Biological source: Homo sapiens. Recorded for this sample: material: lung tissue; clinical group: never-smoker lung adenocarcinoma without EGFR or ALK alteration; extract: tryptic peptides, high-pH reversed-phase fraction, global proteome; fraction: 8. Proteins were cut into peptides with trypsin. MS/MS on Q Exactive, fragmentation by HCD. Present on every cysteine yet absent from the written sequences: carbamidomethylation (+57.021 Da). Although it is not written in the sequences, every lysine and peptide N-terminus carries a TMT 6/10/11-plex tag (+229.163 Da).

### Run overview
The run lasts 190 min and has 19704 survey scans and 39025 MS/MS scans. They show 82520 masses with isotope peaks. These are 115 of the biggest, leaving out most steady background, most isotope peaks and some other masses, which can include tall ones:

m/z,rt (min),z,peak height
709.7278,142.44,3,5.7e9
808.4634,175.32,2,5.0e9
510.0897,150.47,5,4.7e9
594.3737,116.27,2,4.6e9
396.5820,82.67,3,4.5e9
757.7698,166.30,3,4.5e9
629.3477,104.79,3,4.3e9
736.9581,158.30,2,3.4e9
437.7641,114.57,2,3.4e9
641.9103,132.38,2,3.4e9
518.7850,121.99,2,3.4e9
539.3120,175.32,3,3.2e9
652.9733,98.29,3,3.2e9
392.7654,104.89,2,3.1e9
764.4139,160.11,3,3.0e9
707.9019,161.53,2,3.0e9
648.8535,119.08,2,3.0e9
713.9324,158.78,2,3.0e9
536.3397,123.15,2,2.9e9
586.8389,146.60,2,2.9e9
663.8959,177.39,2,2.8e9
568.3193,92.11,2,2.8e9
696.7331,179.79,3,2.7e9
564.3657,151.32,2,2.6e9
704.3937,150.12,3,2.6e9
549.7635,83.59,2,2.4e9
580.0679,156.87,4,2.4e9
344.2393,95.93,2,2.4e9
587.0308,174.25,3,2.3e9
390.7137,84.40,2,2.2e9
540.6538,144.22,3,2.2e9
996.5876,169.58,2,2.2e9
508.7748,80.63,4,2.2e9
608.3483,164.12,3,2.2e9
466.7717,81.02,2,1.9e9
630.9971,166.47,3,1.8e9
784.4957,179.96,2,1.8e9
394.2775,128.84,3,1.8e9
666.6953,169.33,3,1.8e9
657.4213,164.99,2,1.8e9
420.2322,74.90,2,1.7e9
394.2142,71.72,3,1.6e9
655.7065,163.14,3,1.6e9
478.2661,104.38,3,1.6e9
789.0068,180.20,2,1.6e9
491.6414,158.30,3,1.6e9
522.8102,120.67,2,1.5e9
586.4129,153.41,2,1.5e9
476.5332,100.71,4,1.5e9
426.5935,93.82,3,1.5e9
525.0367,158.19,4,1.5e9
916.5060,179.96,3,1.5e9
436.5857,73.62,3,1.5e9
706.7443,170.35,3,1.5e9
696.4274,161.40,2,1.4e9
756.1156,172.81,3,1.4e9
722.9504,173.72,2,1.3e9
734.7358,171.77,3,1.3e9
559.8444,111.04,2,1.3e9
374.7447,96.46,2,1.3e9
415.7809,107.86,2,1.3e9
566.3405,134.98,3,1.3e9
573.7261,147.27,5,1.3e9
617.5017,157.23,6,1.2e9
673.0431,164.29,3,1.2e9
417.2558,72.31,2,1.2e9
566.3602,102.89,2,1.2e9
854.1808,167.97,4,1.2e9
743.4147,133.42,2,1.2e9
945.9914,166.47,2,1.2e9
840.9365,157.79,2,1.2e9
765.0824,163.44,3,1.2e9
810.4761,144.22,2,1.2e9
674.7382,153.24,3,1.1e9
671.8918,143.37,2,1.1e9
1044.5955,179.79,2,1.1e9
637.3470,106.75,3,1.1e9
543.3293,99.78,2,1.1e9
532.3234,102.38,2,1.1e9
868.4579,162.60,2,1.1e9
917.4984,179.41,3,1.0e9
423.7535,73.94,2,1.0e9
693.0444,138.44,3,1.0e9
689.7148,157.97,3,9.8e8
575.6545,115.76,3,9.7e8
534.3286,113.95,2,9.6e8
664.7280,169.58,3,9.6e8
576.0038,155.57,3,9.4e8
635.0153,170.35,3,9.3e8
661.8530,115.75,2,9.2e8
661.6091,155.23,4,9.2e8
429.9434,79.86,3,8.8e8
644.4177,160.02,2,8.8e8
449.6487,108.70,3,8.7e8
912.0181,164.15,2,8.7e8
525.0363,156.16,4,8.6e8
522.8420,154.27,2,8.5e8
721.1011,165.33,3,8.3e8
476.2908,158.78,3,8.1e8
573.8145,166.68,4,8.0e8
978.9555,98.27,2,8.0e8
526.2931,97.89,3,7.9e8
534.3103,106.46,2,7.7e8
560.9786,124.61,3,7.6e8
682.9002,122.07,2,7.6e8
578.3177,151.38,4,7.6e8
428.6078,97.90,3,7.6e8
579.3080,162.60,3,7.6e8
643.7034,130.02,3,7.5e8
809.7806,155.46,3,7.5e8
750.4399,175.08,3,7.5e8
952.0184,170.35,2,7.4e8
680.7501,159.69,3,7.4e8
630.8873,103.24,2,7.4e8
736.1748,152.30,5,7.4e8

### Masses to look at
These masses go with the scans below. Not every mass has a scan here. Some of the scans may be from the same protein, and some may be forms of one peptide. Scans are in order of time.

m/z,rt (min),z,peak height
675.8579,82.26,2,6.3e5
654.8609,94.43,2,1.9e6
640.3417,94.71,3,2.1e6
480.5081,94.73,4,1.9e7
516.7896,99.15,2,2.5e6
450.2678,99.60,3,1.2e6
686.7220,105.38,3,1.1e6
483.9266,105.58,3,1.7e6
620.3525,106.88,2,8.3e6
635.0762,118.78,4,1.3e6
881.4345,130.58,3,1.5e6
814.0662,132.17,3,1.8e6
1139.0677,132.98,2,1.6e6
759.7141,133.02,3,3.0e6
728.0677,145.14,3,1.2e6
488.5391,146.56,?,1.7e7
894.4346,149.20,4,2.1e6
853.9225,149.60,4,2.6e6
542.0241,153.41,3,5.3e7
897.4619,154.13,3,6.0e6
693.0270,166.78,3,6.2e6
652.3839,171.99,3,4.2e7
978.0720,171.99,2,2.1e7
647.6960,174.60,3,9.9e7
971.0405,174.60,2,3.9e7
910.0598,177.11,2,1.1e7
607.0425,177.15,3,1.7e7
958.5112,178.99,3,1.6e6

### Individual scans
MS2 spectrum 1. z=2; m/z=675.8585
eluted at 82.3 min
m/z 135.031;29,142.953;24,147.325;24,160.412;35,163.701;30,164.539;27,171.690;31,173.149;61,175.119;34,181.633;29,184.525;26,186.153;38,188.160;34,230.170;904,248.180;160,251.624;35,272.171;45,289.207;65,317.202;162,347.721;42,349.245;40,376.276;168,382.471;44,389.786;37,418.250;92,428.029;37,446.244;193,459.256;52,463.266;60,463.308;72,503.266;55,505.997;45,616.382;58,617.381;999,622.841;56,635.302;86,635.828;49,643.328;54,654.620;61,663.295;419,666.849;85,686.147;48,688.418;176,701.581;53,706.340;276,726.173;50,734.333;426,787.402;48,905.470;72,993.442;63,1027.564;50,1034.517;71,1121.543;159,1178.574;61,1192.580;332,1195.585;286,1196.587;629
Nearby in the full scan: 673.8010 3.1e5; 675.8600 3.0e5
Candidates:
1. SEGCAPGSK | confident
Protein: Serotransferrin (TF, P02787)
Assigned peaks: {"230.170": "intact tag", "289.207": "a(1)", "317.202": "b(1)", "376.276": "y(1)", "418.250": "a(2)", "446.244": "b(2)", "463.308": "y(2)", "503.266": "b(3)", "617.381": "y(4)", "635.302": "a(4)", "663.295": "b(4)", "666.849": "prec-H2O 2+", "688.418": "y(5)", "706.340": "a(5)", "734.333": "b(5)", "905.470": "y(7)", "1034.517": "y(8)"}

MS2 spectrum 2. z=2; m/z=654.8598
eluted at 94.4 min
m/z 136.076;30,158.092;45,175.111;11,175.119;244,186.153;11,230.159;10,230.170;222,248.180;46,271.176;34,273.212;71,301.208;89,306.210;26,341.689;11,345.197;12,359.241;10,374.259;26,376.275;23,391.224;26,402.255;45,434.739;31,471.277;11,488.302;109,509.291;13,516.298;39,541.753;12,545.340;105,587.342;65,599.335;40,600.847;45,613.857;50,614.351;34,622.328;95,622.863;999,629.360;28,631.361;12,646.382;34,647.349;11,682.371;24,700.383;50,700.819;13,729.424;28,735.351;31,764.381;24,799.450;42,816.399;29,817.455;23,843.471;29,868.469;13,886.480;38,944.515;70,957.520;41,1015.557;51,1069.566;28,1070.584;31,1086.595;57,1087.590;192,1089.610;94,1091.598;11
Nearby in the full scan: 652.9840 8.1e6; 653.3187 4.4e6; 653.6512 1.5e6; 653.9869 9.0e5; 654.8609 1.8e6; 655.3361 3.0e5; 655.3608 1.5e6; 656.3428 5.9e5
Candidates:
1. ATNM[Oxidation]TVSAIR | confident
Protein: Carnitine O-palmitoyltransferase 2, mitochondrial (CPT2, P23786)
Assigned peaks: {"158.092": "y(1)-NH3", "175.119": "y(1)", "230.170": "intact tag", "271.176": "y(2)-NH3", "273.212": "a(1)", "301.208": "b(1)", "359.241": "y(3)", "374.259": "a(2)", "402.255": "b(2)", "488.302": "a(3)", "516.298": "b(3)", "545.340": "y(5)", "599.335": "b(4)-CH4SO", "622.863": "prec-CH4SO 2+", "629.360": "y(6)-NH3", "646.382": "y(6)", "700.383": "b(5)-CH4SO", "729.424": "y(7)-CH4SO", "764.381": "b(5)", "799.450": "b(6)-CH4SO", "843.471": "y(8)-CH4SO", "886.480": "b(7)-CH4SO", "944.515": "y(9)-CH4SO", "957.520": "b(8)-CH4SO"}

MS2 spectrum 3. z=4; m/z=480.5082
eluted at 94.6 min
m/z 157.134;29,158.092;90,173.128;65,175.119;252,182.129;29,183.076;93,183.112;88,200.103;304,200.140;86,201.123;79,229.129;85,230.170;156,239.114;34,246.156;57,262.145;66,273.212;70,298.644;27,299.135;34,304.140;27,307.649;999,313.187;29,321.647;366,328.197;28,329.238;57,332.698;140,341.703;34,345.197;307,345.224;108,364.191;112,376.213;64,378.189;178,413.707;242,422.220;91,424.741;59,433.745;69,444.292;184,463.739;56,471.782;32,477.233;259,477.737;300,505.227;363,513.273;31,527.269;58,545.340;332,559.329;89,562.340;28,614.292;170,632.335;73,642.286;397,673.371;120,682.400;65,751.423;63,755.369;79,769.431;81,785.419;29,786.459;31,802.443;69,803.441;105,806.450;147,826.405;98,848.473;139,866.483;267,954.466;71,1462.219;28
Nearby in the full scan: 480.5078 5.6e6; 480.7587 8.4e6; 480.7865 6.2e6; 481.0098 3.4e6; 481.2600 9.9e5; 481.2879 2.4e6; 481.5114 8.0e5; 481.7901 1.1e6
Candidates:
1. DCHLAQVPSHTVVAR | confident
Protein: Serotransferrin (TF, P02787)
Assigned peaks: {"158.092": "y(1)-NH3", "173.128": "internal-TV-CO", "175.119": "y(1)", "183.112": "internal-TV-H2O", "200.103": "internal-AQ", "201.123": "internal-TV", "229.129": "y(2)-NH3", "230.170": "intact tag", "239.114": "internal-HT", "246.156": "y(2)", "313.187": "internal-LAQ", "321.647": "b(3) 2+", "328.197": "y(3)-NH3", "332.698": "y(6)-H2O 2+", "341.703": "y(6) 2+", "345.197": "b(1)", "345.224": "y(3)", "376.213": "y(7)-H2O 2+", "378.189": "b(4) 2+", "413.707": "b(5) 2+", "424.741": "y(8)-H2O 2+", "433.745": "y(8) 2+", "444.292": "y(4)", "477.233": "a(2)", "477.737": "b(6) 2+", "505.227": "b(2)", "527.269": "b(7) 2+", "545.340": "y(5)", "614.292": "a(3)", "642.286": "b(3)", "682.400": "y(6)", "751.423": "y(7)-H2O", "755.369": "b(4)", "769.431": "y(7)", "826.405": "b(5)", "848.473": "y(8)-H2O", "866.483": "y(8)", "954.466": "b(6)"}

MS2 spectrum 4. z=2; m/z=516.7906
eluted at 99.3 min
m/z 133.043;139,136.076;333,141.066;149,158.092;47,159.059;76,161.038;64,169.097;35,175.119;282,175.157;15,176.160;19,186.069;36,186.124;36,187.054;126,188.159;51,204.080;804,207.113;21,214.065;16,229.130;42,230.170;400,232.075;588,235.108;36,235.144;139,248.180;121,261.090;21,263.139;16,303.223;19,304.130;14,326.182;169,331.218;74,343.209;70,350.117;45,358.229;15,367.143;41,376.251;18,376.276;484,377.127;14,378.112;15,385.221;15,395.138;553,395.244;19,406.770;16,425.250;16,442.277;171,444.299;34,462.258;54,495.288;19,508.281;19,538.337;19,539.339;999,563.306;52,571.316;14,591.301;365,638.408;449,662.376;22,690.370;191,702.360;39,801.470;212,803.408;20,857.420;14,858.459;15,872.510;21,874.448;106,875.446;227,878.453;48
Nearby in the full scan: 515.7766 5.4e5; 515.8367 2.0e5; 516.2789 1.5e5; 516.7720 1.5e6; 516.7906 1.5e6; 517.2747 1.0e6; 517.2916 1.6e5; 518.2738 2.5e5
Candidates:
1. TMEVPAR | confident
Protein: Villin-like protein (VILL, O15195)
Assigned peaks: {"158.092": "y(1)-NH3", "175.119": "y(1)", "229.130": "y(2)-NH3", "230.170": "intact tag", "303.223": "a(1)", "326.182": "y(3)-NH3", "331.218": "b(1)", "343.209": "y(3)", "425.250": "y(4)-NH3", "442.277": "y(4)", "462.258": "b(2)", "508.281": "prec-NH3 2+", "563.306": "a(3)", "571.316": "y(5)", "591.301": "b(3)", "662.376": "a(4)", "690.370": "b(4)", "702.360": "y(6)", "858.459": "b(6)"}

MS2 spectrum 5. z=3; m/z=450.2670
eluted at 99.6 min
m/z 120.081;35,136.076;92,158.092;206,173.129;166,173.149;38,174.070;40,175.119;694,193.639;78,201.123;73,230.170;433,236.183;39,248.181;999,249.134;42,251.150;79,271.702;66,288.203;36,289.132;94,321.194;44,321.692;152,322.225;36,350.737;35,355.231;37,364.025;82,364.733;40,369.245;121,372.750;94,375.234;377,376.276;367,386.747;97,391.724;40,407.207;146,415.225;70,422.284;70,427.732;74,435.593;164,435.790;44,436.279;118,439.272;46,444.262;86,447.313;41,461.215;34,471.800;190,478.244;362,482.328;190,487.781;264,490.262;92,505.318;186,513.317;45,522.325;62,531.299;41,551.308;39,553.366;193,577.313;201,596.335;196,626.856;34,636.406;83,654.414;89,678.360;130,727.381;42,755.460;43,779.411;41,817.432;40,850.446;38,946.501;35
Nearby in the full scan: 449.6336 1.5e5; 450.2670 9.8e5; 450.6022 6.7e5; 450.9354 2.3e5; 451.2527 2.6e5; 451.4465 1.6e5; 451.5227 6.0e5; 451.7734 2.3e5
Candidates:
1. RLATTVATMR | confident
Protein: Conserved oligomeric Golgi complex subunit 7 (COG7, P83436)
Assigned peaks: {"158.092": "y(1)-NH3", "175.119": "y(1)", "193.639": "b(1) 2+", "230.170": "intact tag", "289.132": "y(2)-NH3", "386.747": "b(5) 2+", "407.207": "y(3)", "436.279": "b(6) 2+", "444.262": "prec-H2O 3+", "461.215": "y(4)-NH3", "471.800": "b(7) 2+", "478.244": "y(4)", "482.328": "b(2)-NH3", "513.317": "b(8)-H2O 2+", "522.325": "b(8) 2+", "553.366": "b(3)-NH3", "577.313": "y(5)", "654.414": "b(4)-NH3", "678.360": "y(6)", "755.460": "b(5)-NH3", "779.411": "y(7)", "850.446": "y(8)", "946.501": "y(9)-NH3"}

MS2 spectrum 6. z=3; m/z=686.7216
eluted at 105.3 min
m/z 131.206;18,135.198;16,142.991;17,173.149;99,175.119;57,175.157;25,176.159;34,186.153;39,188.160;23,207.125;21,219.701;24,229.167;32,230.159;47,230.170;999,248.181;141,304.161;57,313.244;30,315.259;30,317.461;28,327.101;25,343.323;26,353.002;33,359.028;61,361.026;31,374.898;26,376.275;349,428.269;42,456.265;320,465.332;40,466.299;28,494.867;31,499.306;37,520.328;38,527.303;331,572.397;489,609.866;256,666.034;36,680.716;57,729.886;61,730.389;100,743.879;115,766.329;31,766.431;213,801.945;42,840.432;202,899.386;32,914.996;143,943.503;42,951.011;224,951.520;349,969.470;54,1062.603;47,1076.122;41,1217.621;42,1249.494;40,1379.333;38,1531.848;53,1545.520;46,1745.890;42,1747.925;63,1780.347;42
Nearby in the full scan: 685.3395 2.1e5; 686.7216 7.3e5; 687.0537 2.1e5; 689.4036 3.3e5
Candidates:
1. PEAPTDECKPVK | confident
Protein: Serotransferrin (TF, P02787)
Assigned peaks: {"230.170": "intact tag", "376.275": "y(1)", "428.269": "a(2)", "456.265": "b(2)", "465.332": "y(4) 2+", "499.306": "a(3)", "527.303": "b(3)", "572.397": "y(3)", "609.866": "y(6) 2+", "680.716": "prec-H2O 3+", "743.879": "b(9) 2+", "766.431": "y(9) 2+", "801.945": "y(10) 2+", "840.432": "b(6)", "969.470": "b(7)", "1531.848": "y(9)"}

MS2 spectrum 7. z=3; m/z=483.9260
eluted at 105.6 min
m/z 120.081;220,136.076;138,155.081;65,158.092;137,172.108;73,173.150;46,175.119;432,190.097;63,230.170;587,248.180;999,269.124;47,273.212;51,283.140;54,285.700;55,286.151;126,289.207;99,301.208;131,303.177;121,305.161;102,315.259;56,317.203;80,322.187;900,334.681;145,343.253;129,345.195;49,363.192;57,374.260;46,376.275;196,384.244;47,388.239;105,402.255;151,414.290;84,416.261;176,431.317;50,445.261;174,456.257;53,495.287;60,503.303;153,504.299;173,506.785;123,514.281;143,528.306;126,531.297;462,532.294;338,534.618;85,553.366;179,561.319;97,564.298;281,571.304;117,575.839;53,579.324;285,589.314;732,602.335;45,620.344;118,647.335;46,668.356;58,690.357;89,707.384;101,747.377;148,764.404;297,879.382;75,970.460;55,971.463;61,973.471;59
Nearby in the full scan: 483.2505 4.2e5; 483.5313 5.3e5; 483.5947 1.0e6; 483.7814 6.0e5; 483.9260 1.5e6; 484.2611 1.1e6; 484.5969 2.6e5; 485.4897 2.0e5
Candidates:
1. SAGSGPGQYLQR | confident
Protein: Carnitine O-palmitoyltransferase 2, mitochondrial (CPT2, P23786)
Assigned peaks: {"136.076": "immonium Y", "158.092": "y(1)-NH3", "175.119": "y(1)", "230.170": "intact tag", "283.140": "internal-PGQ", "286.151": "y(2)-NH3", "289.207": "a(1)", "303.177": "y(2)", "317.203": "b(1)", "388.239": "b(2)", "416.261": "y(3)", "445.261": "b(3)", "504.299": "a(4)", "514.281": "b(4)-H2O", "532.294": "b(4)", "561.319": "a(5)", "571.304": "b(5)-H2O", "579.324": "y(4)", "589.314": "b(5)", "668.356": "b(6)-H2O", "690.357": "y(5)-NH3", "707.384": "y(5)", "747.377": "y(6)-NH3", "764.404": "y(6)"}

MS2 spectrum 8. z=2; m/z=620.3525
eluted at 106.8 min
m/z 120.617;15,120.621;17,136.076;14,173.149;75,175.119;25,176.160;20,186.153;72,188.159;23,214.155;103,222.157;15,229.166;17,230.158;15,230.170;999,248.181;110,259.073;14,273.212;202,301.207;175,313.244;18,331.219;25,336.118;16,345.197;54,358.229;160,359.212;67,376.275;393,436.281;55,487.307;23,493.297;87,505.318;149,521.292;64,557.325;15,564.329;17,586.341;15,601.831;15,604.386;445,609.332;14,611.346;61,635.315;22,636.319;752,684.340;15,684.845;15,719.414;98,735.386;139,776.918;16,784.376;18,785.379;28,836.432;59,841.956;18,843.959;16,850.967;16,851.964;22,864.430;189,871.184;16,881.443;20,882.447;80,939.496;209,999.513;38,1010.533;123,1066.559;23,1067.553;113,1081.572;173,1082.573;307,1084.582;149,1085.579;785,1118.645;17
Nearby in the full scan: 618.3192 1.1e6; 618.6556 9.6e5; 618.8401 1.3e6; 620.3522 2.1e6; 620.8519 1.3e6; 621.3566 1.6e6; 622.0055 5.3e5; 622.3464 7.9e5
Candidates:
1. AGYDVEK | confident
Protein: Histone H1.4 (H1-4, P10412) (or a close relative)
Assigned peaks: {"136.076": "immonium Y", "230.170": "intact tag", "273.212": "a(1)", "301.207": "b(1)", "336.118": "internal-GYD", "358.229": "b(2)", "376.275": "y(1)", "487.307": "y(2)-H2O", "493.297": "a(3)", "505.318": "y(2)", "521.292": "b(3)", "604.386": "y(3)", "611.346": "prec-H2O 2+", "636.319": "b(4)", "719.414": "y(4)", "735.386": "b(5)", "836.432": "a(6)", "864.430": "b(6)", "939.496": "y(6)"}

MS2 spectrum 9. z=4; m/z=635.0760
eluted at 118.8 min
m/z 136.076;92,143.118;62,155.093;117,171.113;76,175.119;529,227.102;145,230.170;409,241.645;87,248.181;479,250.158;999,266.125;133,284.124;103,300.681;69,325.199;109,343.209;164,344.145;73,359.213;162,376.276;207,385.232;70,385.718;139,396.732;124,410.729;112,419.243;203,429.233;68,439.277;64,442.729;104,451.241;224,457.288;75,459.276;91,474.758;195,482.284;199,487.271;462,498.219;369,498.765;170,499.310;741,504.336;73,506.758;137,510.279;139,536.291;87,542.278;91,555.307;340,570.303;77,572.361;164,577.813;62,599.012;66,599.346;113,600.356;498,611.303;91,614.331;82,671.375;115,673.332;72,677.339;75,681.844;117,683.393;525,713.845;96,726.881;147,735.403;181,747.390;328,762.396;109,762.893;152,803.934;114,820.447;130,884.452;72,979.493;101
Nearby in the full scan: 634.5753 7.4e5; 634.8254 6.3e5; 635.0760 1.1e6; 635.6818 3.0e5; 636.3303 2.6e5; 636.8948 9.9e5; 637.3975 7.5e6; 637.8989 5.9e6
Candidates:
1. EQLM[Oxidation]HQAVEDLPEGVDPARR isolated at M+2 | confident
Protein: Villin-like protein (VILL, O15195)
Assigned peaks: {"143.118": "internal-AV-CO", "171.113": "internal-AV", "175.119": "y(1)", "227.102": "internal-PE", "230.170": "intact tag", "241.645": "y(4)-NH3 2+", "250.158": "y(4) 2+", "266.125": "internal-HQ", "284.124": "internal-PEG", "325.199": "internal-PAR", "344.145": "internal-VED", "359.213": "b(1)", "385.232": "y(3)-NH3", "385.718": "y(7) 2+", "442.729": "b(5) 2+", "459.276": "a(2)", "482.284": "y(4)-NH3", "487.271": "b(2)", "498.219": "internal-PEGVD", "498.765": "y(9) 2+", "499.310": "y(4)", "506.758": "b(6) 2+", "542.278": "b(7) 2+", "555.307": "y(10) 2+", "572.361": "a(3)", "600.356": "b(3)", "614.331": "y(5)", "677.339": "y(12) 2+", "683.393": "b(4)-CH4SO", "713.845": "b(10) 2+", "726.881": "y(13) 2+", "747.390": "b(4)", "762.396": "y(14) 2+", "762.893": "y(14) 2+ 13C", "820.447": "b(5)-CH4SO", "884.452": "b(5)", "979.493": "y(9)-NH3"}

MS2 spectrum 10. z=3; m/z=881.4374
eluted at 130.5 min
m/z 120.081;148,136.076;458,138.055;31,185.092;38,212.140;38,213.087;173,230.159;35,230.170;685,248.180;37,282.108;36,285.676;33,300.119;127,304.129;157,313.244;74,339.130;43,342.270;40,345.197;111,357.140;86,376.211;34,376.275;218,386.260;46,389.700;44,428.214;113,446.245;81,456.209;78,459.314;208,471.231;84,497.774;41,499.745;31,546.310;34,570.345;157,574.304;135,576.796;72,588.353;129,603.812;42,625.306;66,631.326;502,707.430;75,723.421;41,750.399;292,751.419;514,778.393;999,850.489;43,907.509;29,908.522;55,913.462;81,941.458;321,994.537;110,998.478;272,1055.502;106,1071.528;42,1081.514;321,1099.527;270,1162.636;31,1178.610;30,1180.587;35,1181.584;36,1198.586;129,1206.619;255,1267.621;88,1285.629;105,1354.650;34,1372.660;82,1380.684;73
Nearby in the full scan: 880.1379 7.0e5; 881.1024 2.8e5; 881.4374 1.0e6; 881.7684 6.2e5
Candidates:
1. DTQGFYGTVSSPDSGVYEM[Oxidation]K | leaning
2. DTQGFYGTVSSP[Oxidation]DSGVYEMK | doubtful
The fragments leave the site open.
Protein: Protein mono-ADP-ribosyltransferase PARP14 (PARP14, Q460N5)
Assigned peaks (top candidate): {"120.081": "immonium F", "136.076": "immonium Y", "185.092": "internal-SP", "213.087": "internal-PD", "230.170": "intact tag", "282.108": "internal-SPD-H2O", "300.119": "internal-SPD", "345.197": "b(1)", "357.140": "internal-PDSG", "376.275": "y(1)", "446.245": "b(2)", "456.209": "internal-PDSGV", "459.314": "y(2)-CH4SO", "546.310": "a(3)", "574.304": "b(3)", "588.353": "y(3)-CH4SO", "631.326": "b(4)", "750.399": "a(5)", "751.419": "y(4)-CH4SO", "778.393": "b(5)", "850.489": "y(5)-CH4SO", "907.509": "y(6)-CH4SO", "913.462": "a(6)", "941.458": "b(6)", "994.537": "y(7)-CH4SO", "998.478": "b(7)", "1071.528": "a(8)", "1081.514": "b(8)-H2O", "1099.527": "b(8)", "1180.587": "b(9)-H2O", "1181.584": "b(9)-H2O 13C", "1198.586": "b(9)", "1206.619": "y(9)-CH4SO", "1267.621": "b(10)-H2O", "1285.629": "b(10)", "1354.650": "b(11)-H2O", "1372.660": "b(11)", "1380.684": "y(11)-CH4SO"}

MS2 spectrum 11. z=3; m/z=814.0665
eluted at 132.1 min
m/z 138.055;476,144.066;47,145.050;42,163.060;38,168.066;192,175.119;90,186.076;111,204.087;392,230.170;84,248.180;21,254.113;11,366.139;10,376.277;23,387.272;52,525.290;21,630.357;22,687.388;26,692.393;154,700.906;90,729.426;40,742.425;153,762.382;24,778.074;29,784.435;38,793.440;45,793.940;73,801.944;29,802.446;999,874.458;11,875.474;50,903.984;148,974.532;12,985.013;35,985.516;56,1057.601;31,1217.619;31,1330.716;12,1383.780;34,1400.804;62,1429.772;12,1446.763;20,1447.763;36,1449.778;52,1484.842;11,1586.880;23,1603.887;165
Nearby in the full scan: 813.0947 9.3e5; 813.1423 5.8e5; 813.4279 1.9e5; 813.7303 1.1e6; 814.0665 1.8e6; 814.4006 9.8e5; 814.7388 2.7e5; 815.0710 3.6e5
Candidates:
1. N[Glycan:HexNAc2Hex3Fuc1]NTIVNELVR isolated at M+1 | fairly confident
Protein: Lysosomal alpha-glucosidase (GAA, P10253)
Assigned peaks: {"138.055": "HexNAc fragment", "144.066": "HexNAc fragment", "168.066": "HexNAc-2H2O", "175.119": "y(1)", "186.076": "HexNAc-H2O", "204.087": "HexNAc", "230.170": "intact tag", "366.139": "HexHexNAc", "387.272": "y(3)", "630.357": "y(5)", "700.906": "Y0 2+", "729.426": "y(6)", "802.446": "Y1 2+", "875.474": "Y1+Fuc 2+", "903.984": "Y2 2+", "985.013": "Y3 2+", "985.516": "Y3 2+ 13C", "1057.601": "y(9)", "1400.804": "Y0", "1603.887": "Y1"}

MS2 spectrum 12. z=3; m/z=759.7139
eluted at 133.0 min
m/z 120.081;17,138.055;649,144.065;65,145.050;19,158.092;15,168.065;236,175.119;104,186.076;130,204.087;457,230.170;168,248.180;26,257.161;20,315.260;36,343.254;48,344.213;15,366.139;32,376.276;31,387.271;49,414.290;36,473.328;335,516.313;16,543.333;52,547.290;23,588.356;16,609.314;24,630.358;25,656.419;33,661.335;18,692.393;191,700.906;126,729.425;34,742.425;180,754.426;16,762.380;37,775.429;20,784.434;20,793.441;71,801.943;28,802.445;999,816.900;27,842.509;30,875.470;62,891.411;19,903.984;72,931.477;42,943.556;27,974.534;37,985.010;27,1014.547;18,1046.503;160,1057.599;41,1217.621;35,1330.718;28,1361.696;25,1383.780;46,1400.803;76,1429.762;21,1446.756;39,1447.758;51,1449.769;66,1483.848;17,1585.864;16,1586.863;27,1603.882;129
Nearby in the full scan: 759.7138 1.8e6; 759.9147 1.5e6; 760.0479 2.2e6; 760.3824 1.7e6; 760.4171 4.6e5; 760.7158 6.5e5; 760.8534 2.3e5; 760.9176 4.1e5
Candidates:
1. N[Glycan:HexNAc2Hex2Fuc1]NTIVNELVR | fairly confident
Protein: Lysosomal alpha-glucosidase (GAA, P10253)
Assigned peaks: {"138.055": "HexNAc fragment", "144.065": "HexNAc fragment", "158.092": "y(1)-NH3", "168.065": "HexNAc-2H2O", "175.119": "y(1)", "186.076": "HexNAc-H2O", "204.087": "HexNAc", "230.170": "intact tag", "257.161": "y(2)-NH3", "344.213": "b(1)", "366.139": "HexHexNAc", "387.271": "y(3)", "516.313": "y(4)", "630.358": "y(5)", "700.906": "Y0 2+", "729.425": "y(6)", "754.426": "b(5)-NH3", "802.445": "Y1 2+", "842.509": "y(7)", "875.470": "Y1+Fuc 2+", "903.984": "Y2 2+", "943.556": "y(8)", "985.010": "Y3 2+", "1014.547": "b(7)", "1057.599": "y(9)", "1400.803": "Y0", "1603.882": "Y1"}

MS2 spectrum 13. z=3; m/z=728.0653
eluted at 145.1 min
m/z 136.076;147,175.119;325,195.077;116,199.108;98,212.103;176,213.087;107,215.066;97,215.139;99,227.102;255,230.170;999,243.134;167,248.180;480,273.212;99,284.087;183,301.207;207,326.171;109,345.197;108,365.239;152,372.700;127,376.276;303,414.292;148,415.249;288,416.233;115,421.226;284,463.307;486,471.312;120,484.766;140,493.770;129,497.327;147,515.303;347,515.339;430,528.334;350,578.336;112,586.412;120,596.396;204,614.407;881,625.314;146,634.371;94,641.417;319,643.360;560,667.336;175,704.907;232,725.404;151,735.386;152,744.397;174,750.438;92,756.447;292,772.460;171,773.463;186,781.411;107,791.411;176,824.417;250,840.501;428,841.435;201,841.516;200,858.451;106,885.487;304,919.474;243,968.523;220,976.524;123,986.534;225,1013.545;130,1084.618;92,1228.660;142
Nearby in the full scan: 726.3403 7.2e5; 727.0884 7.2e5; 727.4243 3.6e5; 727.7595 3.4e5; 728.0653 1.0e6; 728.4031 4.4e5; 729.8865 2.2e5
Candidates:
1. DAVQLETLELPPGCVRR | confident
Protein: Peptidyl-prolyl cis-trans isomerase FKBP10 (FKBP10, Q96AY3)
Assigned peaks: {"175.119": "y(1)", "230.170": "intact tag", "345.197": "b(1)", "372.700": "y(6) 2+", "416.233": "b(2)", "421.226": "y(7) 2+", "515.303": "b(3)", "643.360": "b(4)", "667.336": "internal-PPGCVR", "744.397": "y(6)", "756.447": "b(5)", "824.417": "y(7)-NH3", "885.487": "b(6)", "968.523": "b(7)-H2O", "986.534": "b(7)", "1228.660": "b(9)"}

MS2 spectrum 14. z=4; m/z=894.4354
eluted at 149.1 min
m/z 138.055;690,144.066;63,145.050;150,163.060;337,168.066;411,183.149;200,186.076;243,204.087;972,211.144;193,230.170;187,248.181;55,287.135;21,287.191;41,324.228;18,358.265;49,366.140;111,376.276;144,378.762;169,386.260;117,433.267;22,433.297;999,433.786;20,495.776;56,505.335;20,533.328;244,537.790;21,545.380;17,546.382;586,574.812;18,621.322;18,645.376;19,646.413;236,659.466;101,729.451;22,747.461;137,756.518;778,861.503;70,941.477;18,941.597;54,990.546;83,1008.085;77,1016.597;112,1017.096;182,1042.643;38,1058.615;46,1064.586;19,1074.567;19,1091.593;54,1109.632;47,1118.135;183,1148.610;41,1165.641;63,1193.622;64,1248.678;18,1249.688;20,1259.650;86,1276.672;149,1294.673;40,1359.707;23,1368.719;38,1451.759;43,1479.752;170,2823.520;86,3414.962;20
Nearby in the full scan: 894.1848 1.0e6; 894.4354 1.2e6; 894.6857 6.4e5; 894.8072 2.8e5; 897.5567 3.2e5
Candidates:
1. GVFITN[Glycan:HexNAc2Hex7]ETGQPLIGK isolated at M+2 | fairly confident
Protein: Lysosomal alpha-glucosidase (GAA, P10253)
Assigned peaks: {"138.055": "HexNAc fragment", "144.066": "HexNAc fragment", "168.066": "HexNAc-2H2O", "183.149": "internal-PL-CO", "186.076": "HexNAc-H2O", "204.087": "HexNAc", "211.144": "internal-PL", "230.170": "intact tag", "287.135": "internal-TGQ", "287.191": "b(1)", "324.228": "internal-PLI", "358.265": "a(2)", "366.140": "HexHexNAc", "376.276": "y(1)", "378.762": "y(5) 2+", "386.260": "b(2)", "433.297": "y(2)", "505.335": "a(3)", "533.328": "b(3)", "546.382": "y(3)", "646.413": "b(4)", "659.466": "y(4)", "729.451": "b(5)-H2O", "747.461": "b(5)", "756.518": "y(5)", "861.503": "b(6)", "941.597": "y(7)", "990.546": "b(7)", "1016.597": "Y0 2+", "1017.096": "Y0 2+ 13C", "1042.643": "y(8)", "1074.567": "b(8)-NH3", "1091.593": "b(8)", "1118.135": "Y1 2+", "1148.610": "b(9)", "1248.678": "a(10)", "1249.688": "a(10) 13C", "1259.650": "b(10)-NH3", "1276.672": "b(10)"}

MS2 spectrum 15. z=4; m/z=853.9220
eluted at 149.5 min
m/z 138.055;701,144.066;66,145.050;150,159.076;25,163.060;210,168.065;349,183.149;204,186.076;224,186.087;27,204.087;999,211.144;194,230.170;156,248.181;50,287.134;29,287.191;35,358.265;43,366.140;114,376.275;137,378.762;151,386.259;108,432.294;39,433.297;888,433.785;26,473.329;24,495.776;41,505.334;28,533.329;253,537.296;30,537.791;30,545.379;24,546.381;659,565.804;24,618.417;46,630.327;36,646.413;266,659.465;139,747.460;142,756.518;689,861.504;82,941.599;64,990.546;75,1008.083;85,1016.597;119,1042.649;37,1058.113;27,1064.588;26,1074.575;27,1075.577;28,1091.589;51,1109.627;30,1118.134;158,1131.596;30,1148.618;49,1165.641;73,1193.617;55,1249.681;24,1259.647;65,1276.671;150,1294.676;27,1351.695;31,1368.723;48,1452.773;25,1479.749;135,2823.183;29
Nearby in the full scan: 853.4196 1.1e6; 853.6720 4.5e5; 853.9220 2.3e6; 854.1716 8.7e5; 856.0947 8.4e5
Candidates:
1. GVFITN[Glycan:HexNAc2Hex6]ETGQPLIGK isolated at M+2 | fairly confident
Protein: Lysosomal alpha-glucosidase (GAA, P10253)
Assigned peaks: {"138.055": "HexNAc fragment", "144.066": "HexNAc fragment", "159.076": "internal-TG", "168.065": "HexNAc-2H2O", "183.149": "internal-PL-CO", "186.076": "HexNAc-H2O", "186.087": "internal-GQ", "204.087": "HexNAc", "211.144": "internal-PL", "230.170": "intact tag", "287.134": "internal-TGQ", "287.191": "b(1)", "358.265": "a(2)", "366.140": "HexHexNAc", "376.275": "y(1)", "378.762": "y(5) 2+", "386.259": "b(2)", "433.297": "y(2)", "505.334": "a(3)", "533.329": "b(3)", "546.381": "y(3)", "618.417": "a(4)", "646.413": "b(4)", "659.465": "y(4)", "747.460": "b(5)", "756.518": "y(5)", "861.504": "b(6)", "941.599": "y(7)", "990.546": "b(7)", "1016.597": "Y0 2+", "1042.649": "y(8)", "1074.575": "b(8)-NH3", "1075.577": "b(8)-NH3 13C", "1091.589": "b(8)", "1118.134": "Y1 2+", "1131.596": "b(9)-NH3", "1148.618": "b(9)", "1259.647": "b(10)-NH3", "1276.671": "b(10)"}

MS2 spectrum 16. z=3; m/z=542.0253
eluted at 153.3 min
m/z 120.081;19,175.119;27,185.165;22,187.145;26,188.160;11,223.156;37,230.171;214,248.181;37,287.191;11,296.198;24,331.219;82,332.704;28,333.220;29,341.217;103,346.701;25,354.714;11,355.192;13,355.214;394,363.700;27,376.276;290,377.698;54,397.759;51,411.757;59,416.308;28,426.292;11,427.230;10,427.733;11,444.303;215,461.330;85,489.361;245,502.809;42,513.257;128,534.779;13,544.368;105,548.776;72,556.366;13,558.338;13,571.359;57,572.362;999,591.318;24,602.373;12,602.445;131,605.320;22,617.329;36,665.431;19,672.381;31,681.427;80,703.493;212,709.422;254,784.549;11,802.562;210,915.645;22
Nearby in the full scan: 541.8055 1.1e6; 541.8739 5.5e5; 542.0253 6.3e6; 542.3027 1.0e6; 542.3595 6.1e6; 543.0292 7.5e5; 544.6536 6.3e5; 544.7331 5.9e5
Candidates:
1. TLQHIVTLLK | confident
Protein: Conserved oligomeric Golgi complex subunit 7 (COG7, P83436)
Assigned peaks: {"230.171": "intact tag", "331.219": "b(1)", "346.701": "b(4)-NH3 2+", "355.214": "b(4) 2+", "376.276": "y(1)", "411.757": "b(5) 2+", "416.308": "a(2)", "426.292": "b(2)-H2O", "444.303": "b(2)", "489.361": "y(2)", "502.809": "b(7)-H2O 2+", "544.368": "a(3)", "572.362": "b(3)", "602.445": "y(3)", "681.427": "a(4)", "703.493": "y(4)", "709.422": "b(4)", "784.549": "y(5)-H2O", "802.562": "y(5)", "915.645": "y(6)"}

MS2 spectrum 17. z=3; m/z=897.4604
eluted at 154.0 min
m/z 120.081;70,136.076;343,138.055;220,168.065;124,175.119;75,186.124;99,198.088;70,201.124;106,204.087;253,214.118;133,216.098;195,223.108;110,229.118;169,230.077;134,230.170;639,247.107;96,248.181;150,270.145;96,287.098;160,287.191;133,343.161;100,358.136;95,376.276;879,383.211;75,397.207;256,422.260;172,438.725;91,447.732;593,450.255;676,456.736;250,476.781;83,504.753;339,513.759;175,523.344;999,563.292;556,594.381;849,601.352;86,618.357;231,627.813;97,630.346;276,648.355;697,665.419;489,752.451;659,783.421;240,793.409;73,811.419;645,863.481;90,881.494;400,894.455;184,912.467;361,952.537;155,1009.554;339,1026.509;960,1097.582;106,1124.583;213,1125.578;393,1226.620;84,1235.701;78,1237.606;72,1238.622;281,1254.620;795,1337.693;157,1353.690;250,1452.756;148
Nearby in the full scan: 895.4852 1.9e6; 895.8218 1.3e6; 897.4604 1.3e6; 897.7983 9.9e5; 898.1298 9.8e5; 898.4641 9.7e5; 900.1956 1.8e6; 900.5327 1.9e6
Candidates:
1. GYPTYTNVEVVNDGAESAAFK | confident
Protein: Villin-like protein (VILL, O15195)
Assigned peaks: {"120.081": "immonium F", "136.076": "immonium Y", "186.124": "internal-NV-CO", "198.088": "internal-TN-H2O", "201.124": "internal-VE-CO", "214.118": "internal-NV", "216.098": "internal-TN", "229.118": "internal-VE", "230.077": "internal-ND", "230.170": "intact tag", "287.098": "internal-NDG", "287.191": "b(1)", "343.161": "internal-NVE", "358.136": "internal-NDGA", "376.276": "y(1)", "422.260": "a(2)", "450.255": "b(2)", "523.344": "y(2)", "594.381": "y(3)", "630.346": "b(4)-H2O", "648.355": "b(4)", "665.419": "y(4)", "752.451": "y(5)", "783.421": "a(5)", "793.409": "b(5)-H2O", "811.419": "b(5)", "863.481": "y(6)-H2O", "881.494": "y(6)", "894.455": "b(6)-H2O", "912.467": "b(6)", "952.537": "y(7)", "1009.554": "y(8)", "1026.509": "b(7)", "1097.582": "a(8)", "1124.583": "y(9)", "1125.578": "b(8)", "1226.620": "a(9)", "1238.622": "y(10)", "1254.620": "b(9)", "1337.693": "y(11)", "1353.690": "b(10)", "1452.756": "b(11)"}

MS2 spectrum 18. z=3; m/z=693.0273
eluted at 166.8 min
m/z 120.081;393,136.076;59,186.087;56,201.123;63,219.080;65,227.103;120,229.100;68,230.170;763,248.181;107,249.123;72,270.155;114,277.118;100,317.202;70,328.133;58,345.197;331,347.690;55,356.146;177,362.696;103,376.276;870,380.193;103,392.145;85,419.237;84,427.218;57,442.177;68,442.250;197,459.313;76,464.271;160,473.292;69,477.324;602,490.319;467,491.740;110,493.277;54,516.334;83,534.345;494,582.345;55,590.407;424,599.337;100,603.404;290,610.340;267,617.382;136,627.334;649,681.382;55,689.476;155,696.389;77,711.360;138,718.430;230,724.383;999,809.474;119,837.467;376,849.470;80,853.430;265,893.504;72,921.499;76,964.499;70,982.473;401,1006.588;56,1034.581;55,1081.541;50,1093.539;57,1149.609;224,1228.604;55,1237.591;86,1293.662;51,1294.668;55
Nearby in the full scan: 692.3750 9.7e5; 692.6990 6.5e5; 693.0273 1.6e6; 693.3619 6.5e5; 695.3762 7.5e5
Candidates:
1. DPPANLFEDMDLNK | confident
Protein: Peptidyl-prolyl cis-trans isomerase FKBP10 (FKBP10, Q96AY3)
Assigned peaks: {"120.081": "immonium F", "230.170": "intact tag", "317.202": "a(1)", "345.197": "b(1)", "376.276": "y(1)", "380.193": "internal-PPAN", "392.145": "internal-FED", "442.250": "b(2)", "473.292": "y(2)-NH3", "490.319": "y(2)", "493.277": "internal-PPANL", "582.345": "a(4)", "603.404": "y(3)", "610.340": "b(4)", "696.389": "a(5)", "718.430": "y(4)", "724.383": "b(5)", "809.474": "a(6)", "837.467": "b(6)", "849.470": "y(5)", "964.499": "y(6)", "1093.539": "y(7)", "1228.604": "b(9)"}

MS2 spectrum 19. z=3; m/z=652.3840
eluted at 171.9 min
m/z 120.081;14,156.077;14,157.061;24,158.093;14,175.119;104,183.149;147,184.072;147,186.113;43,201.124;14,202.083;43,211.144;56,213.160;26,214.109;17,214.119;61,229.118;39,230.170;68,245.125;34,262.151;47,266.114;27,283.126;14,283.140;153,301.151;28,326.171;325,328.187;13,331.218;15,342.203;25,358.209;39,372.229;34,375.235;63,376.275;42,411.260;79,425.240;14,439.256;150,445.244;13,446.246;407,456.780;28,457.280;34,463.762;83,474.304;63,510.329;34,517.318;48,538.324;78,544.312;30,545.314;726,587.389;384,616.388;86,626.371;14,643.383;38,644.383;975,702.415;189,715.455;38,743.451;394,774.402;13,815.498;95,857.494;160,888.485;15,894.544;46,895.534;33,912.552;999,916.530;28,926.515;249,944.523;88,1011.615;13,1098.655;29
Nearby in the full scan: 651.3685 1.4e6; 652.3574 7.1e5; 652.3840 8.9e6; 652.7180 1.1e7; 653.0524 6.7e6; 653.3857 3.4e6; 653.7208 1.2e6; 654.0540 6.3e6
Candidates:
1. TDVVVNSVPLDLVLSR | confident
Protein: Protein mono-ADP-ribosyltransferase PARP14 (PARP14, Q460N5)
Assigned peaks: {"158.093": "y(1)-NH3", "175.119": "y(1)", "183.149": "internal-PL-CO", "184.072": "internal-NS-H2O", "201.124": "internal-LS", "202.083": "internal-NS", "211.144": "internal-PL", "213.160": "internal-LV", "214.119": "internal-VN", "229.118": "internal-LD", "230.170": "intact tag", "245.125": "y(2)-NH3", "262.151": "y(2)", "283.140": "internal-VNS-H2O", "301.151": "internal-VNS", "326.171": "internal-PLD", "328.187": "internal-DLV", "331.218": "b(1)", "342.203": "internal-LDL", "358.209": "y(3)-NH3", "375.235": "y(3)", "425.240": "internal-VPLD", "439.256": "internal-PLDL", "446.246": "b(2)", "456.780": "y(8) 2+", "457.280": "y(4)-NH3", "474.304": "y(4)", "517.318": "a(3)", "538.324": "internal-PLDLV", "545.314": "b(3)", "587.389": "y(5)", "616.388": "a(4)", "626.371": "b(4)-H2O", "644.383": "b(4)", "702.415": "y(6)", "715.455": "a(5)", "743.451": "b(5)", "815.498": "y(7)", "857.494": "b(6)", "894.544": "y(8)-H2O", "895.534": "y(8)-NH3", "912.552": "y(8)", "916.530": "a(7)", "926.515": "b(7)-H2O", "944.523": "b(7)", "1011.615": "y(9)", "1098.655": "y(10)"}

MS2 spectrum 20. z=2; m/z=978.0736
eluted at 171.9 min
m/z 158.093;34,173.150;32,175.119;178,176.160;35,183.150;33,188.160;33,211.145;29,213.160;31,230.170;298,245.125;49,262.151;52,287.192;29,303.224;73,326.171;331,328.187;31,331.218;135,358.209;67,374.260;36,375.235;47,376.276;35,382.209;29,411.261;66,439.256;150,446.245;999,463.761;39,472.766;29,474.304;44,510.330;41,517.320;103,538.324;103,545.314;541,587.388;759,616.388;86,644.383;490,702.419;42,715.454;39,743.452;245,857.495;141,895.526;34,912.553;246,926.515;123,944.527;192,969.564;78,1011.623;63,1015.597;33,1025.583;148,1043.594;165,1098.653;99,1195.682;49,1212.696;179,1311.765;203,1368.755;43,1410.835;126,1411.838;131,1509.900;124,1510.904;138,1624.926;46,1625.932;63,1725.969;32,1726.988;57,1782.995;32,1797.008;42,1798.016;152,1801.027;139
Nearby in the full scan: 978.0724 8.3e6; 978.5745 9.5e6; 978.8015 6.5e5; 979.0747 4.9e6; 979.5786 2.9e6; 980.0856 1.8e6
The same neutral mass as scan 19, in a different charge state and at about the same time. Shared peaks include scan 19's y(2), y(3), y(4), y(5), y(6), y(8), y(9) and y(10).
Candidates:
1. TDVVVNSVPLDLVLSR | confident
Protein: Protein mono-ADP-ribosyltransferase PARP14 (PARP14, Q460N5)
Assigned peaks: {"158.093": "y(1)-NH3", "175.119": "y(1)", "183.150": "internal-PL-CO", "211.145": "internal-PL", "213.160": "internal-LV", "230.170": "intact tag", "245.125": "y(2)-NH3", "262.151": "y(2)", "303.224": "a(1)", "326.171": "internal-PLD", "328.187": "internal-DLV", "331.218": "b(1)", "358.209": "y(3)-NH3", "375.235": "y(3)", "439.256": "internal-PLDL", "446.245": "b(2)", "474.304": "y(4)", "517.320": "a(3)", "538.324": "internal-PLDLV", "545.314": "b(3)", "587.388": "y(5)", "616.388": "a(4)", "644.383": "b(4)", "702.419": "y(6)", "715.454": "a(5)", "743.452": "b(5)", "857.495": "b(6)", "895.526": "y(8)-NH3", "912.553": "y(8)", "926.515": "b(7)-H2O", "944.527": "b(7)", "969.564": "prec-NH3 2+", "1011.623": "y(9)", "1015.597": "a(8)", "1025.583": "b(8)-H2O", "1043.594": "b(8)", "1098.653": "y(10)", "1212.696": "y(11)", "1311.765": "y(12)", "1368.755": "b(11)", "1410.835": "y(13)", "1411.838": "y(13) 13C", "1509.900": "y(14)", "1510.904": "y(14) 13C", "1624.926": "y(15)", "1625.932": "y(15) 13C"}

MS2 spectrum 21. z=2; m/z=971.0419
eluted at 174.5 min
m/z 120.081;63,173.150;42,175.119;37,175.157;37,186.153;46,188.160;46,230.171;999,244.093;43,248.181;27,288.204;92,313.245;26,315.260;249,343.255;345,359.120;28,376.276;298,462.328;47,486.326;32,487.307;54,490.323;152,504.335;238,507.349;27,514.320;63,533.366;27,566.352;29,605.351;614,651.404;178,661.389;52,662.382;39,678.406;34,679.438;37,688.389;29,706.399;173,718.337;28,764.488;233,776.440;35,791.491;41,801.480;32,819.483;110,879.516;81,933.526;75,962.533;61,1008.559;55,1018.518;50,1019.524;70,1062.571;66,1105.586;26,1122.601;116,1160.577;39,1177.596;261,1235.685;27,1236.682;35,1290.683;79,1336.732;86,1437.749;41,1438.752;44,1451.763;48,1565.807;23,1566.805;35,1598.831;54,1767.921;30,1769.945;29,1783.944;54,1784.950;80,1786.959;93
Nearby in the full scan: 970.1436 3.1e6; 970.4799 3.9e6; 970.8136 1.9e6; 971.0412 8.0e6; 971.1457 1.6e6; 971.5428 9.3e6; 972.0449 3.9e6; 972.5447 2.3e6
Candidates:
1. LFDTLNEDLFQK | confident
Protein: Heat shock 70 kDa protein 13 (HSPA13, P48723)
Assigned peaks: {"120.081": "immonium F", "230.171": "intact tag", "244.093": "internal-NE", "315.260": "a(1)", "343.255": "b(1)", "359.120": "internal-NED", "376.276": "y(1)", "462.328": "a(2)", "486.326": "y(2)-H2O", "487.307": "y(2)-NH3", "490.323": "b(2)", "504.335": "y(2)", "605.351": "b(3)", "651.404": "y(3)", "678.406": "a(4)", "688.389": "b(4)-H2O", "706.399": "b(4)", "764.488": "y(4)", "791.491": "a(5)", "801.480": "b(5)-H2O", "819.483": "b(5)", "879.516": "y(5)", "933.526": "b(6)", "962.533": "prec-NH3 2+", "1008.559": "y(6)", "1062.571": "b(7)", "1122.601": "y(7)", "1160.577": "b(8)-NH3", "1177.596": "b(8)", "1235.685": "y(8)", "1236.682": "y(8) 13C", "1290.683": "b(9)", "1336.732": "y(9)", "1437.749": "b(10)", "1438.752": "b(10) 13C", "1451.763": "y(10)", "1565.807": "b(11)", "1566.805": "b(11) 13C", "1598.831": "y(11)"}

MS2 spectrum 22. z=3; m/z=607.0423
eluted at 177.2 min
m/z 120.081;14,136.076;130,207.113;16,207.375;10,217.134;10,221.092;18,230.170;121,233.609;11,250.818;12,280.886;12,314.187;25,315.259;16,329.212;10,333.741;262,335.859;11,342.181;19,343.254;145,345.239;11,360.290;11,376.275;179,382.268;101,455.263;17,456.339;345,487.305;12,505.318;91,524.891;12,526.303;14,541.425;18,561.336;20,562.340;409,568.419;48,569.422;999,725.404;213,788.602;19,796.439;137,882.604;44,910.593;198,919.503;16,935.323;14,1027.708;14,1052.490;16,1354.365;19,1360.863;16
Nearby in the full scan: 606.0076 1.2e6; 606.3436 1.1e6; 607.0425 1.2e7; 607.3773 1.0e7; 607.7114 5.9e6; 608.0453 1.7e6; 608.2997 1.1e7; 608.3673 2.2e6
Candidates:
1. IIIPPFLAYGEK | confident
Protein: Peptidyl-prolyl cis-trans isomerase FKBP10 (FKBP10, Q96AY3)
Assigned peaks: {"120.081": "immonium F", "136.076": "immonium Y", "221.092": "internal-YG", "230.170": "intact tag", "315.259": "a(1)", "342.181": "internal-PPF", "343.254": "b(1)", "376.275": "y(1)", "455.263": "y(6) 2+", "456.339": "b(2)", "487.305": "y(2)-H2O", "505.318": "y(2)", "526.303": "internal-PPFLA", "541.425": "a(3)", "562.340": "y(3)", "569.422": "b(3)", "725.404": "y(4)", "796.439": "y(5)", "882.604": "a(6)", "910.593": "b(6)"}

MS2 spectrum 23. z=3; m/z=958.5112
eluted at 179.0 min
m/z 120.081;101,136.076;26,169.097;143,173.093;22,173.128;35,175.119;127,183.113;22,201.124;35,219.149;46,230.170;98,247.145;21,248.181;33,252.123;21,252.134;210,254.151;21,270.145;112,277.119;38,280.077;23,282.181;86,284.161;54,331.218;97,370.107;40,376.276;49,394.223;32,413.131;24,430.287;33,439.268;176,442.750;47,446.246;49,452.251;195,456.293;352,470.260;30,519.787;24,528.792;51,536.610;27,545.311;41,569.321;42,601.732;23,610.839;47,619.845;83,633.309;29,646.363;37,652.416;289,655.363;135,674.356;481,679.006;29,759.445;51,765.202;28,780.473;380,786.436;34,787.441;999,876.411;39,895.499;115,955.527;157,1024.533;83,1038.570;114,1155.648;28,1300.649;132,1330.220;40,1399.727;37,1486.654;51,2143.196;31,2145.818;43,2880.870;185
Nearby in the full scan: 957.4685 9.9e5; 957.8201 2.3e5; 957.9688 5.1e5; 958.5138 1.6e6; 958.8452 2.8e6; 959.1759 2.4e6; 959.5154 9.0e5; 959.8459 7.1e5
Candidates:
1. SEVEIPATVTAFVFEEDGAPVPALR | confident
Protein: Beta-adducin (ADD2, P35612)
Assigned peaks: {"120.081": "immonium F", "169.097": "internal-PA", "173.093": "internal-AT", "173.128": "internal-TV-CO", "175.119": "y(1)", "183.113": "internal-TV-H2O", "201.124": "internal-TV", "219.149": "internal-FV-CO", "230.170": "intact tag", "247.145": "internal-FV", "252.134": "internal-PAT-H2O", "270.145": "internal-PAT", "277.119": "internal-FE", "282.181": "internal-IPA", "439.268": "y(4)-NH3", "446.246": "b(2)", "456.293": "y(4)", "470.260": "internal-PATVT", "545.311": "b(3)", "646.363": "a(4)", "652.416": "y(6)", "674.356": "b(4)", "759.445": "a(5)", "780.473": "y(8)", "787.441": "b(5)", "895.499": "y(9)", "955.527": "b(7)", "1024.533": "y(10)", "1038.570": "b(8)-H2O", "1155.648": "b(9)", "1300.649": "y(12)", "1399.727": "y(13)"}

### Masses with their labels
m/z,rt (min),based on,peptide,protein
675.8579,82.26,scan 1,SEGCAPGSK,TF
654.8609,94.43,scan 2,ATNM[Oxidation]TVSAIR,CPT2
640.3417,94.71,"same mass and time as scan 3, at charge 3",DCHLAQVPSHTVVAR,TF
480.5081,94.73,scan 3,DCHLAQVPSHTVVAR,TF
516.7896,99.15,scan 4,TMEVPAR,VILL
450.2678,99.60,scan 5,RLATTVATMR,COG7
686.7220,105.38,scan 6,PEAPTDECKPVK,TF
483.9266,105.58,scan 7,SAGSGPGQYLQR,CPT2
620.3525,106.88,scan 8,AGYDVEK,H1-4 (or a close relative)
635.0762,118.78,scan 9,EQLM[Oxidation]HQAVEDLPEGVDPARR isolated at M+2,VILL
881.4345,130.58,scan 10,DTQGFYGTVSSPDSGVYEM[Oxidation]K (site uncertain),PARP14
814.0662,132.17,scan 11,N[Glycan:HexNAc2Hex3Fuc1]NTIVNELVR isolated at M+1,GAA
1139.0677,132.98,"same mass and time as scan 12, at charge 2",N[Glycan:HexNAc2Hex2Fuc1]NTIVNELVR,GAA
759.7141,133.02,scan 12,N[Glycan:HexNAc2Hex2Fuc1]NTIVNELVR,GAA
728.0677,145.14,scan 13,DAVQLETLELPPGCVRR,FKBP10
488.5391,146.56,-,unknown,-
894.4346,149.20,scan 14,GVFITN[Glycan:HexNAc2Hex7]ETGQPLIGK isolated at M+2,GAA
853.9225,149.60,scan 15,GVFITN[Glycan:HexNAc2Hex6]ETGQPLIGK isolated at M+2,GAA
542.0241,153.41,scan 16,TLQHIVTLLK,COG7
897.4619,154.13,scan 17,GYPTYTNVEVVNDGAESAAFK,VILL
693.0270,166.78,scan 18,DPPANLFEDMDLNK,FKBP10
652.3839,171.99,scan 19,TDVVVNSVPLDLVLSR,PARP14
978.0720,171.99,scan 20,TDVVVNSVPLDLVLSR,PARP14
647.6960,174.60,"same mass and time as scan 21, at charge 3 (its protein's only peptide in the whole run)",LFDTLNEDLFQK,HSPA13 (rests on one peptide)
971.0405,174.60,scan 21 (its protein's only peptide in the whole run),LFDTLNEDLFQK,HSPA13 (rests on one peptide)
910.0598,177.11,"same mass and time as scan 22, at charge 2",IIIPPFLAYGEK,FKBP10
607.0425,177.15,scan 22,IIIPPFLAYGEK,FKBP10
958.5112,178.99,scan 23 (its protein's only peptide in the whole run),SEVEIPATVTAFVFEEDGAPVPALR,ADD2 (rests on one peptide)

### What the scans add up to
- Scans 1, 3 and 6: 3 peptides of Serotransferrin (TF, P02787). These scans cover residues 259-273, 351-362 and 500-508 of its 698 residues.
- Scans 2 and 7: 2 peptides of Carnitine O-palmitoyltransferase 2, mitochondrial (CPT2, P23786). These scans cover residues 26-37 and 152-161 of its 658 residues.
- Scans 4, 9 and 17: 3 peptides of Villin-like protein (VILL, O15195). These scans cover residues 321-341, 523-529 and 799-818 of its 856 residues.
- Scans 5 and 16: 2 peptides of Conserved oligomeric Golgi complex subunit 7 (COG7, P83436). These scans cover residues 732-741 and 757-766 of its 770 residues.
- Scans 10, 19 and 20: 2 peptides of Protein mono-ADP-ribosyltransferase PARP14 (PARP14, Q460N5). These scans cover residues 1028-1043 and 1204-1223 of its 1801 residues.
- Scans 11, 12, 14 and 15: 2 peptides of Lysosomal alpha-glucosidase (GAA, P10253). These scans cover residues 465-479 and 882-891 of its 952 residues.
- Scans 13, 18 and 22: 3 peptides of Peptidyl-prolyl cis-trans isomerase FKBP10 (FKBP10, Q96AY3). These scans cover residues 229-240, 266-282 and 500-513 of its 582 residues.